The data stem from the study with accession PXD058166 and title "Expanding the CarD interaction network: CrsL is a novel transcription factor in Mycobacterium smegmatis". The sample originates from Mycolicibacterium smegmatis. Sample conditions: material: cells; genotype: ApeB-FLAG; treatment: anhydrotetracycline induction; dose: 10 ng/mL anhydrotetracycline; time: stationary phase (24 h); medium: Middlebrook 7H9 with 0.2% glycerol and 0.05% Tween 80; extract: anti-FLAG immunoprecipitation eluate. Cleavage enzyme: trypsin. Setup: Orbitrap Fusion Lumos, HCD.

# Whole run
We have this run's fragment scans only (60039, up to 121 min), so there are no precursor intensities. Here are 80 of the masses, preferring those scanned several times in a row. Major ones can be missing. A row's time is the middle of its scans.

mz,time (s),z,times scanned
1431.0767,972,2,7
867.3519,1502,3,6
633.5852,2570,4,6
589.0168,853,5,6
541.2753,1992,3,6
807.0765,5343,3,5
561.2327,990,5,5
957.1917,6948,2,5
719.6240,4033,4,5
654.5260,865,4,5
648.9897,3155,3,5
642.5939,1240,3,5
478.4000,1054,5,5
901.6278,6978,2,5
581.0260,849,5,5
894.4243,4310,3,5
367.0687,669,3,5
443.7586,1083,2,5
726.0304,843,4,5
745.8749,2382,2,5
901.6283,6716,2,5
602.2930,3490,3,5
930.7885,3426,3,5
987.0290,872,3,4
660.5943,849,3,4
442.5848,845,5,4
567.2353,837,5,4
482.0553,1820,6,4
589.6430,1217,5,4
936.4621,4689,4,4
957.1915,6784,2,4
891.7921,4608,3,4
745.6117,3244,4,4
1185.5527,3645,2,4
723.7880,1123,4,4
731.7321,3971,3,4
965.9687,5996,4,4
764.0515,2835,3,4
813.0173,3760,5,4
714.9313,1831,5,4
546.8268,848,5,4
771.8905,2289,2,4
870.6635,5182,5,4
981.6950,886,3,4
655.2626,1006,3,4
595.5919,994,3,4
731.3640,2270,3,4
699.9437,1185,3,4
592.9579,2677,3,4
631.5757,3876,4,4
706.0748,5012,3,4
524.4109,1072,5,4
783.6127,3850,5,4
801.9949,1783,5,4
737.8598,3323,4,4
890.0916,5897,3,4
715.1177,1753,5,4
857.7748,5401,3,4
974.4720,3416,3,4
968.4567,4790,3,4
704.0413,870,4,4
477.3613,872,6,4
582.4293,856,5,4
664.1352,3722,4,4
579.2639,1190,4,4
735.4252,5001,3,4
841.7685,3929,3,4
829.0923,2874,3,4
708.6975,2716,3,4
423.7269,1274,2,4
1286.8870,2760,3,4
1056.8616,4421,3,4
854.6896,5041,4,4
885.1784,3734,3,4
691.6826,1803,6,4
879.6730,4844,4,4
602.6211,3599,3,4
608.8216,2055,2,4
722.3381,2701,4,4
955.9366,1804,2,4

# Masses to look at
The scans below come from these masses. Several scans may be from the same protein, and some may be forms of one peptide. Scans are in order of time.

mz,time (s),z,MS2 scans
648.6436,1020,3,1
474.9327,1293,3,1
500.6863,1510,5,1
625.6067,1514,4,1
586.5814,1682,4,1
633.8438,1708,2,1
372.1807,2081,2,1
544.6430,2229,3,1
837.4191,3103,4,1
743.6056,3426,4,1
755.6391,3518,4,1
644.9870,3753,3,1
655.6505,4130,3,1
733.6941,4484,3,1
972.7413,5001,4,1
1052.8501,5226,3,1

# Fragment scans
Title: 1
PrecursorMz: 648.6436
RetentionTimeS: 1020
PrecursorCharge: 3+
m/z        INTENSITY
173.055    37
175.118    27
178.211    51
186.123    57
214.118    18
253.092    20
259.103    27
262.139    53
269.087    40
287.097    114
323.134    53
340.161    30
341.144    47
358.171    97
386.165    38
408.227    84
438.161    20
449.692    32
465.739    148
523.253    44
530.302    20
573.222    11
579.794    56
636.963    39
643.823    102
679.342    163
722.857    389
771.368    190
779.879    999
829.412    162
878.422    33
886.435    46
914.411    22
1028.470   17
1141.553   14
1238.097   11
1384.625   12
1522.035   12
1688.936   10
Fragment ions: 175.118 is y1+ +R, 530.302 is y4+ +QQV, 408.227 is y6++ +RE, 465.739 is y7++ +D, 523.253 is y8++ +D, 579.794 is y9++ +I, 643.823 is y10++ +Q, 679.342 is y11++ +A, 722.857 is y12++ +S, 779.879 is y13++ +N, 829.412 is y14++ +V, 886.435 is y15++ +N, 173.055 is b2+ +GD, 287.097 is b3+ +N, 386.165 is b4+ +V, 1028.470 is y8-NH3+, 1141.553 is y9-NH3+, 771.368 is y13-NH3++, 269.087 is b3-H2O+, 259.103 is a3+, 358.171 is a4+, 186.123 is int. NV-CO, 214.118 is int. NV
Interpretation: GDNVNSAQIDDREQQVR (prob. 0.99)
Source protein: ATP-dependent zinc metalloprotease FtsH (ftsH, I7GG40)

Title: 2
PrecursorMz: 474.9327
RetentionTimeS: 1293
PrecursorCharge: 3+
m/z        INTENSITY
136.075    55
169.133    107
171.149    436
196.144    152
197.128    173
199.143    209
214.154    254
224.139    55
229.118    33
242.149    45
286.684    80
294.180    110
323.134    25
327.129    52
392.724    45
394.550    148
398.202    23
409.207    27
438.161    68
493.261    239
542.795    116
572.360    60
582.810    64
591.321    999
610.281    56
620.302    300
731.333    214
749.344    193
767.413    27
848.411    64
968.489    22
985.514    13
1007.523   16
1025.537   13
Fragment ions: 572.360 is y5+, 286.684 is y5++, 392.724 is y7++ +PD, 985.514 is y9+ +SN, 493.261 is y9++, 542.795 is y10++ +V, 591.321 is y11++ +P, 394.550 is y11+++, 242.149 is b2+ +QI, 767.413 is y7-NH3+, 968.489 is y9-NH3+, 582.810 is y11-NH3++, 224.139 is b2-H2O+, 214.154 is a2+, 169.133 is int. PV-CO, 197.128 is int. PV, 229.118 is int. DL, 327.129 is int. NPD, 398.202 is int. PVSN, 610.281 is int. PVSNPD
Interpretation: QIPVSNPDLAGRR (prob. 0.90)
Source protein: ATP-dependent zinc metalloprotease FtsH (ftsH, I7GG40)
Probably co-isolated: VVEPNDFK, 2+, precursor 474.25. Ions: 199.143 is b2+, 294.180 is y2+, 409.207 is y3+, 620.302 is y5+, 749.344 is y6+, 848.411 is y7+

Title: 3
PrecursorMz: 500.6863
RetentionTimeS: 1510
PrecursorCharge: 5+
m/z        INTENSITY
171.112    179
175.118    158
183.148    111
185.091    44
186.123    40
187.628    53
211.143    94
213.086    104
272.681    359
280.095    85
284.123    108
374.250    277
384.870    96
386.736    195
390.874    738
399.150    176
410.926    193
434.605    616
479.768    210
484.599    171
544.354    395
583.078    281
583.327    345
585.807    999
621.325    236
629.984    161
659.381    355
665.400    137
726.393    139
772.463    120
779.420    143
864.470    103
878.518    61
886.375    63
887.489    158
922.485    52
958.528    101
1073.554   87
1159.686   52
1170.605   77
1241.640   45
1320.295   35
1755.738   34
Fragment ions: 175.118 is y1+ +R, 374.250 is y3+ +AK, 187.628 is y3++, 544.354 is y5+ +GL, 272.681 is y5++, 659.381 is y6+ +D, 772.463 is y7+ +L, 386.736 is y7++, 887.489 is y8+ +D, 958.528 is y9+ +A, 479.768 is y9++, 1073.554 is y10+ +D, 1170.605 is y11+ +P, 585.807 is y11++, 390.874 is y11+++, 1241.640 is y12+ +A, 621.325 is y12++, 726.393 is y14++ +PI, 484.599 is y14+++, 171.112 is b2+ +AV, 665.400 is b13++, 864.470 is b17++, 183.148 is int. PI-CO, 185.091 is int. PD-CO, 186.123 is int. GK, 211.143 is int. PI, 213.086 is int. PD, 284.123 is int. APD, 399.150 is int. PDAD
Interpretation: AVLKVHSQGKPIAPDADLDGLAKR (prob. 0.99)
Source protein: ATP-dependent zinc metalloprotease FtsH (ftsH, I7GG40)

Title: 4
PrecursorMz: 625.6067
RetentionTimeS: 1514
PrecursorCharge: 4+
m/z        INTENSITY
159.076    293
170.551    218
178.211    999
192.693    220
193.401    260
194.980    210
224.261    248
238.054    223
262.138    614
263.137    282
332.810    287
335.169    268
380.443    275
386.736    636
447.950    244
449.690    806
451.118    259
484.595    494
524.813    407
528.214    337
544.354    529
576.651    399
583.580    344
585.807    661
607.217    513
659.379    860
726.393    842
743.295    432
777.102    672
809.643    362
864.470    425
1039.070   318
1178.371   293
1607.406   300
Same neutral mass as scan 3, in a different charge state and at about the same time. Shared peaks include scan 3's b17++, y5+, y6+, y7++, y11++, y14++ and y14+++.
Fragment ions: 544.354 is y5+, 659.379 is y6+ +D, 386.736 is y7++ +L, 585.807 is y11++, 726.393 is y14++ +PIA, 484.595 is y14+++, 777.102 is y22+++, 524.813 is b10++, 864.470 is b17++, 576.651 is b17+++
Interpretation: AVLKVHSQGKPIAPDADLDGLAKR (prob. 0.90)
Source protein: ATP-dependent zinc metalloprotease FtsH (ftsH, I7GG40)

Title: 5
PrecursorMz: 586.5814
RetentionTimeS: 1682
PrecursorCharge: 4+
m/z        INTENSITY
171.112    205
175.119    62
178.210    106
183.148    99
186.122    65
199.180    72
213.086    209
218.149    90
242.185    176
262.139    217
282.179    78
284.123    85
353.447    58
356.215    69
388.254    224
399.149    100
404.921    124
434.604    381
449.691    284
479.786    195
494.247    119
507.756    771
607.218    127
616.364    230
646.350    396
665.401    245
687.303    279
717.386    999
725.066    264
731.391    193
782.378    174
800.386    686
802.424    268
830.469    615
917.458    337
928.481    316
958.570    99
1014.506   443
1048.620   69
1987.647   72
Relative to scan 3, this peptide measures about 156.10 Da lighter. Shared peaks include that scan's b2+ and b13++. Shifted by that mass: that scan's y3+ to 218.149 (y2+ here), y5+ to 388.254 (y4+ here), y7+ to 616.364 (y6+ here), y8+ to 731.391 (y7+ here), y9+ to 802.424 (y8+ here).
Fragment ions: 218.149 is y2+ +AK, 388.254 is y4+ +GL, 616.364 is y6+ +LD, 731.391 is y7+ +D, 802.424 is y8+ +A, 917.458 is y9+ +D, 1014.506 is y10+ +P, 507.756 is y10++, 725.066 is y21+++, 171.112 is b2+ +AV, 1048.620 is b10+, 665.401 is b13++ +PIA, 282.179 is int. PIA, 284.123 is int. APD, 399.149 is int. PDAD
Interpretation: AVLKVHSQGKPIAPDADLDGLAK (prob. 0.90)
Source protein: ATP-dependent zinc metalloprotease FtsH (ftsH, I7GG40)
Probably co-isolated: ETDRNALKIAETQLR, 3+, precursor 586.65. Ions: 175.119 is y1+, 646.350 is y5+, 687.303 is b6+, 717.386 is y6+, 800.386 is b7+, 830.469 is y7+, 928.481 is b8+

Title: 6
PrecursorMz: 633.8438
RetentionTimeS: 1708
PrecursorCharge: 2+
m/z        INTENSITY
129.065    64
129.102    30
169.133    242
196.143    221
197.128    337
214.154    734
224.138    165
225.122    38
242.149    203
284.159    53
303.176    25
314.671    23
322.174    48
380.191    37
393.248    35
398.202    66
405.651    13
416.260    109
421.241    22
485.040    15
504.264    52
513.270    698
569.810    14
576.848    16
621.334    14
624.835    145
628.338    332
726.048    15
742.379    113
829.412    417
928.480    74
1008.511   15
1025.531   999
Compared with scan 2, this peptide measures about 156.10 Da lighter. Recurring here: that scan's b2+. Shifted by that mass, divided by the ion's charge: that scan's y5+ to 416.260 (y4+ here), y7++ to 314.671 (y6++ here), y9+ to 829.412 (y8+ here), y11++ to 513.270 (y10++ here).
Fragment ions: 303.176 is y3+ +AGR, 416.260 is y4+ +L, 628.338 is y6+ +PD, 314.671 is y6++, 742.379 is y7+ +N, 829.412 is y8+ +S, 928.480 is y9+ +V, 1025.531 is y10+ +P, 513.270 is y10++, 569.810 is y11++ +I, 242.149 is b2+ +QI, 1008.511 is y10-NH3+, 504.264 is y10-H2O++, 224.138 is b2-H2O+, 225.122 is b2-NH3+, 322.174 is b3-NH3+, 421.241 is b4-NH3+, 621.334 is b6-H2O+, 214.154 is a2+, 624.835 is precursor-H2O++, 129.065 is int. AG, 169.133 is int. PV-CO, 197.128 is int. PV, 284.159 is int. PVS, 398.202 is int. PVSN
Interpretation: QIPVSNPDLAGR (prob. 0.99)
Source protein: ATP-dependent zinc metalloprotease FtsH (ftsH, I7GG40)

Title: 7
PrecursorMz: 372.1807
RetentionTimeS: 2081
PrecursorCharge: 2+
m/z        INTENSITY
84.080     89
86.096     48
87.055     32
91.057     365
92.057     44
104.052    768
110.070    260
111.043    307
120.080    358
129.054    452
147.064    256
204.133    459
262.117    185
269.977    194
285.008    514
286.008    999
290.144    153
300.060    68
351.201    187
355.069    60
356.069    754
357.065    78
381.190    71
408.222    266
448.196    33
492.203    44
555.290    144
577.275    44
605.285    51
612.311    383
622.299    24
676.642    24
Fragment ions: 204.133 is y2+ +GK, 351.201 is y3+ +F, 408.222 is y4+ +G, 555.290 is y5+ +F, 612.311 is y6+ +G, 262.117 is int. GFG, 84.080 is K-NH3 immonium, 104.052 is M immonium, 120.080 is F immonium
Interpretation: MGFGFGK (prob. 0.99)
Source protein: ATP-dependent zinc metalloprotease FtsH (ftsH, I7GG40)

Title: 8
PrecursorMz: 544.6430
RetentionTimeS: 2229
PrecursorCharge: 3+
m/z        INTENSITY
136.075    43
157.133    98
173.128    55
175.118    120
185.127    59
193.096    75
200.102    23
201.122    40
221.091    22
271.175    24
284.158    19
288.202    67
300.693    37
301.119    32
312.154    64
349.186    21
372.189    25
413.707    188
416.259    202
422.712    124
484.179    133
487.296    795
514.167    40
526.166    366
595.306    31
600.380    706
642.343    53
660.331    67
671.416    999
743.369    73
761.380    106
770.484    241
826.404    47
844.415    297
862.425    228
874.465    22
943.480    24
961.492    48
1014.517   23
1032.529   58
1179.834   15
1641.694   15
Fragment ions: 175.118 is y1+ +R, 288.202 is y2+ +I, 416.259 is y3+ +Q, 487.296 is y4+ +A, 600.380 is y5+ +L, 300.693 is y5++, 671.416 is y6+ +A, 770.484 is y7+ +V, 221.091 is b2+ +GY, 349.186 is b3+ +K, 660.331 is b6+ +PVD, 761.380 is b7+ +T, 862.425 is b8+ +T, 961.492 is b9+ +V, 1032.529 is b10+ +A, 271.175 is y2-NH3+, 743.369 is b7-H2O+, 372.189 is b7-H2O++, 844.415 is b8-H2O+, 422.712 is b8-H2O++, 943.480 is b9-H2O+, 1014.517 is b10-H2O+, 193.096 is a2+, 157.133 is int. AL-CO, 173.128 is int. TV-CO, 185.127 is int. AL, 200.102 is int. AQ, 201.122 is int. TV, 312.154 is int. PVD, 136.075 is Y immonium
Interpretation: GYKPVDTTVALAQIR (prob. 0.99)
Source protein: ATP-dependent zinc metalloprotease FtsH (ftsH, I7GG40)

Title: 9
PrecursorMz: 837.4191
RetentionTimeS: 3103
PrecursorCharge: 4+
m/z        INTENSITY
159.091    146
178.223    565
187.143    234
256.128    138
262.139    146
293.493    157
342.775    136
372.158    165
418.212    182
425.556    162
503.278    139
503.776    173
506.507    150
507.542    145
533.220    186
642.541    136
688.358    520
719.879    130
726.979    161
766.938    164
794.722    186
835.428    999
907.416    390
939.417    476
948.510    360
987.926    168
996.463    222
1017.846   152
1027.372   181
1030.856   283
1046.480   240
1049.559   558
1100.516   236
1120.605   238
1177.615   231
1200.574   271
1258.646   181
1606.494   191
Fragment ions: 262.139 is y2+ +DK, 503.278 is y4+ +LQ, 688.358 is y6+ +NA, 835.428 is y7+ +F, 418.212 is y7++, 948.510 is y8+ +L, 1049.559 is y9+ +T, 256.128 is int. PTG
Interpretation: SGNGDTENSDKIITKYPTGYGVTLFNALQDK (prob. 0.60)
Source protein: ATP-dependent zinc metalloprotease FtsH (ftsH, I7GG40), if the peptide is right

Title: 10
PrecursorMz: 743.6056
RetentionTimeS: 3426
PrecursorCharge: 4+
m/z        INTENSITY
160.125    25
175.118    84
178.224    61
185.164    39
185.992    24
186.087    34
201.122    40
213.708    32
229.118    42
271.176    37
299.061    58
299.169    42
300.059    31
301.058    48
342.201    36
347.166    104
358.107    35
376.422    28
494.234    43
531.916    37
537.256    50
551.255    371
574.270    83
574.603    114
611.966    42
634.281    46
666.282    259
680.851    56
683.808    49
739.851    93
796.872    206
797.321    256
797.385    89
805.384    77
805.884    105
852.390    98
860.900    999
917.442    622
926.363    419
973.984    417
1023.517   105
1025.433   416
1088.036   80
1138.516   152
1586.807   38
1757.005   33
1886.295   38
Fragment ions: 175.118 is y1+ +R, 347.166 is y3+ +GD, 494.234 is y4+ +F, 551.255 is y5+ +G, 666.282 is y6+ +D, 797.321 is y7+ +M, 926.363 is y8+ +E, 1025.433 is y9+ +V, 1138.516 is y10+ +L, 186.087 is b3+ +GAG, 299.169 is b4+ +L, 739.851 is b15++, 796.872 is b16++ +N, 860.900 is b17++ +Q, 574.270 is b17+++, 917.442 is b18++ +L, 611.966 is b18+++, 973.984 is b19++ +L, 1023.517 is b20++ +V, 1088.036 is b21++ +E, 852.390 is b17-NH3++, 271.176 is a4+, 201.122 is int. VE-CO, 229.118 is int. VE, 342.201 is int. LVE, 574.603 is b17+++ isotope
Interpretation: GAGLGGGHDEREQTLNQLLVEMDGFGDR (prob. 0.99)
Source protein: ATP-dependent zinc metalloprotease FtsH (ftsH, I7GG40)

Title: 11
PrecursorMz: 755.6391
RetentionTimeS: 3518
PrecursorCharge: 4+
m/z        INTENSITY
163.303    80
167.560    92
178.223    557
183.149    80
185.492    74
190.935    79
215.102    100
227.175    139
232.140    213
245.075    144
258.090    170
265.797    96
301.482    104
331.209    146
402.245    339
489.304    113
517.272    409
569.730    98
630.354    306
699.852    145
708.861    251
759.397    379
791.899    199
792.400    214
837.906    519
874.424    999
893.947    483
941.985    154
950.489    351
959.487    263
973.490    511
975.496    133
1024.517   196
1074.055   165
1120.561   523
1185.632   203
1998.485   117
Fragment ions: 232.140 is y2+ +GR, 331.209 is y3+ +V, 402.245 is y4+ +A, 517.272 is y5+ +D, 630.354 is y6+ +I, 759.397 is y7+ +E, 874.424 is y8+ +D, 973.490 is y9+ +V, 1120.561 is y10+ +F, 959.487 is b8+, 708.861 is b12++, 893.947 is b15++ +PC[+57.0215]I, 950.489 is b16++ +I, 699.852 is b12-H2O++, 215.102 is int. VD, 227.175 is int. II, 245.075 is int. DE, 258.090 is int. PC[+57.0215]
Interpretation: VRDLFEQAKQNSPC[+57.0215]IIFVDEIDAVGR (prob. 0.90)
Source protein: ATP-dependent zinc metalloprotease FtsH (ftsH, I7GG40)

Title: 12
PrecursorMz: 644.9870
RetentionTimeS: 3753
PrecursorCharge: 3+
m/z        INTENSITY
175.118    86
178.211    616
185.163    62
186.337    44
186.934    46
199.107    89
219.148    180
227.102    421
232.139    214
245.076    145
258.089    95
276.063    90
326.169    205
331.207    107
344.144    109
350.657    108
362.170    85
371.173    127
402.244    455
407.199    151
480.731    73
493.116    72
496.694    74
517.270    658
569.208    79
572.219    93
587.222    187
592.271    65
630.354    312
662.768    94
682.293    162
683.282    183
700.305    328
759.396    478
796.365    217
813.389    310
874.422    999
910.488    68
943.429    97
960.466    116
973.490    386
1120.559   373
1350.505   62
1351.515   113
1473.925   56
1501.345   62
Compared with scan 11, the neutral mass is about 1086.59 Da lighter. Recurring here: that scan's y3+, y4+, y5+, y6+, y7+, y8+, y9+ and y10+.
Fragment ions: 175.118 is y1+ +R, 232.139 is y2+ +G, 331.207 is y3+ +V, 402.244 is y4+ +A, 517.270 is y5+ +D, 630.354 is y6+ +I, 759.396 is y7+ +E, 874.422 is y8+ +D, 973.490 is y9+ +V, 1120.559 is y10+ +F, 587.222 is b5+, 700.305 is b6+ +I, 813.389 is b7+ +I, 569.208 is b5-H2O+, 682.293 is b6-H2O+, 683.282 is b6-NH3+, 796.365 is b7-NH3+, 943.429 is b8-NH3+, 245.076 is int. DE, 258.089 is int. PC[+57.0215], 344.144 is int. VDE, 362.170 is int. FVD, 371.173 is int. PC[+57.0215]I
Interpretation: QNSPC[+57.0215]IIFVDEIDAVGR (prob. 0.99)
Source protein: ATP-dependent zinc metalloprotease FtsH (ftsH, I7GG40)

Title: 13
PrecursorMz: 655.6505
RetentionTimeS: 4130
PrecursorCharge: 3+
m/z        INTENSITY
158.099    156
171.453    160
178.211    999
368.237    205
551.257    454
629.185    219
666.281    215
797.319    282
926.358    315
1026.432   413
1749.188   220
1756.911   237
Relative to scan 10, this peptide measures about 1006.46 Da lighter. Recurring here: that scan's y5+, y6+, y7+ and y8+.
Fragment ions: 551.257 is y5+, 666.281 is y6+ +D, 797.319 is y7+ +M, 926.358 is y8+ +E
Interpretation: EQTLNQLLVEMDGFGDR (prob. 0.90)
Source protein: ATP-dependent zinc metalloprotease FtsH (ftsH, I7GG40)

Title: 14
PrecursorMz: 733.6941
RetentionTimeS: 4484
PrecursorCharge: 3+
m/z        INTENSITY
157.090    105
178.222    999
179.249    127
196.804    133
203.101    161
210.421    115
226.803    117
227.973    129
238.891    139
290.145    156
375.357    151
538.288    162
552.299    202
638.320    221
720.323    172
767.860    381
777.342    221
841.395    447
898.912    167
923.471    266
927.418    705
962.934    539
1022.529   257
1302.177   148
Fragment ions: 552.299 is y4+, 923.471 is y7+ +EEL, 1022.529 is y8+ +V, 203.101 is b2+ +TT, 538.288 is y9-H2O++
Interpretation: TTFADVAGVDEAVEELYEIK (prob. 0.60)
Source protein: ATP-dependent zinc metalloprotease FtsH (ftsH, I7GG40), if the peptide is right

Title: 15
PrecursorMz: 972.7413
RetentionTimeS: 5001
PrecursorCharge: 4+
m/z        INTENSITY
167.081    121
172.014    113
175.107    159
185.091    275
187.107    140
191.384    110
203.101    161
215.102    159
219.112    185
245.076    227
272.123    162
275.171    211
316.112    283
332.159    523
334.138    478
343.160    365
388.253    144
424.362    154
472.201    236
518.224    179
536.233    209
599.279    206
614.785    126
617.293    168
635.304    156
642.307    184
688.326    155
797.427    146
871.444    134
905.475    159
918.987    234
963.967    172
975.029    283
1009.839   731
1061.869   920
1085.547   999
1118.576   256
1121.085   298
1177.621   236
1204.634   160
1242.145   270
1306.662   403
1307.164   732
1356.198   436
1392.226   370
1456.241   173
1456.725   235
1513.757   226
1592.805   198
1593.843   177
Fragment ions: 275.171 is y3+ +GAK, 388.253 is y4+ +L, 1204.634 is y11+, 975.029 is y17++, 1121.085 is y19++ +YE, 1177.621 is y20++ +L, 1242.145 is y21++ +E, 1306.662 is y22++ +E, 871.444 is y22+++, 1356.198 is y23++ +V, 1456.241 is y25++ +EA, 1513.757 is y26++ +D, 203.101 is b2+ +TT, 536.233 is b5+ +FAD, 635.304 is b6+ +V, 185.091 is b2-H2O+, 332.159 is b3-H2O+, 518.224 is b5-H2O+, 617.293 is b6-H2O+, 688.326 is b7-H2O+, 175.107 is a2+, 272.123 is int. GVD, 316.112 is int. DEA, 334.138 is int. FAD, 343.160 is int. DVAG, 1307.164 is y22++ isotope
Interpretation: TTFADVAGVDEAVEELYEIKDFLQNPSRYQALGAK (prob. 0.90)
Source protein: ATP-dependent zinc metalloprotease FtsH (ftsH, I7GG40)

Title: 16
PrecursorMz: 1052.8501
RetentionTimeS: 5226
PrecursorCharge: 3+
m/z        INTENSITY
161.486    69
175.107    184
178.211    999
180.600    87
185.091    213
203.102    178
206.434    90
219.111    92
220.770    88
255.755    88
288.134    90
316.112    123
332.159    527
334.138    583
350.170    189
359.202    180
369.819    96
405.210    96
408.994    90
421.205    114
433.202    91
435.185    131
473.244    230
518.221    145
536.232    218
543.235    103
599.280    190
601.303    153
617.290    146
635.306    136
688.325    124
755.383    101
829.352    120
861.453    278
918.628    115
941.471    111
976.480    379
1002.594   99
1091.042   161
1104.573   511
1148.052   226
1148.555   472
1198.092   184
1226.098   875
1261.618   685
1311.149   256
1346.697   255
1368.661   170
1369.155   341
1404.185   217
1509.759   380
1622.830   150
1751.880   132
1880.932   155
Relative to scan 15, this peptide measures about 731.41 Da lighter. Recurring here: scan 15's b2+, b5+ and b6+. Moved by the same mass, divided by the ion's charge: that scan's y19++ to 755.383 (y12++ here), y26++ to 1148.052 (y19++ here).
Fragment ions: 359.202 is y3+ +PSR, 473.244 is y4+ +N, 601.303 is y5+ +Q, 861.453 is y7+ +FL, 976.480 is y8+ +D, 1104.573 is y9+ +K, 1346.697 is y11+ +EI, 1509.759 is y12+ +Y, 755.383 is y12++, 1622.830 is y13+ +L, 1751.880 is y14+ +E, 1880.932 is y15+ +E, 1148.052 is y19++, 1226.098 is y21++ +GV, 1261.618 is y22++ +A, 1311.149 is y23++ +V, 1368.661 is y24++ +D, 1404.185 is y25++ +A, 203.102 is b2+ +TT, 350.170 is b3+ +F, 421.205 is b4+ +A, 536.232 is b5+ +D, 635.306 is b6+ +V, 185.091 is b2-H2O+, 332.159 is b3-H2O+, 518.221 is b5-H2O+, 617.290 is b6-H2O+, 688.325 is b7-H2O+, 175.107 is a2+, 219.111 is int. FA, 316.112 is int. DEA, 334.138 is int. FAD, 435.185 is int. TFAD, 1148.555 is y19++ isotope, 1369.155 is y24++ isotope
Interpretation: TTFADVAGVDEAVEELYEIKDFLQNPSR (prob. 0.99)
Source protein: ATP-dependent zinc metalloprotease FtsH (ftsH, I7GG40)

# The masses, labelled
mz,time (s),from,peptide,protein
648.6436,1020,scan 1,GDNVNSAQIDDREQQVR,ftsH
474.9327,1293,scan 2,QIPVSNPDLAGRR,ftsH
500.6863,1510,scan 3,AVLKVHSQGKPIAPDADLDGLAKR,ftsH
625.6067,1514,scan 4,AVLKVHSQGKPIAPDADLDGLAKR,ftsH
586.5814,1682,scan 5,AVLKVHSQGKPIAPDADLDGLAK,ftsH
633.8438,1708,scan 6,QIPVSNPDLAGR,ftsH
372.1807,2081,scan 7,MGFGFGK,ftsH
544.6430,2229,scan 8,GYKPVDTTVALAQIR,ftsH
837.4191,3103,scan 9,SGNGDTENSDKIITKYPTGYGVTLFNALQDK (uncertain),"ftsH, if the peptide is right"
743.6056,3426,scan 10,GAGLGGGHDEREQTLNQLLVEMDGFGDR,ftsH
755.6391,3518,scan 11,VRDLFEQAKQNSPC[+57.0215]IIFVDEIDAVGR,ftsH
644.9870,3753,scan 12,QNSPC[+57.0215]IIFVDEIDAVGR,ftsH
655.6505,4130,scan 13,EQTLNQLLVEMDGFGDR,ftsH
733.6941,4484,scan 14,TTFADVAGVDEAVEELYEIK (uncertain),"ftsH, if the peptide is right"
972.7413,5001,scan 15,TTFADVAGVDEAVEELYEIKDFLQNPSRYQALGAK,ftsH
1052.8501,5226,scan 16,TTFADVAGVDEAVEELYEIKDFLQNPSR,ftsH

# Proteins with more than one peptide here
- Scans 1, 2, 3, 4, 5, 6, 7, 8, 10, 11, 12, 13, 15 and 16: 13 peptides of ATP-dependent zinc metalloprotease FtsH (ftsH, I7GG40). These scans cover residues 32-63, 141-147, 160-194, 244-269, 272-299 and 327-363 of its 770 residues. Scans 9 and 14 may belong here too.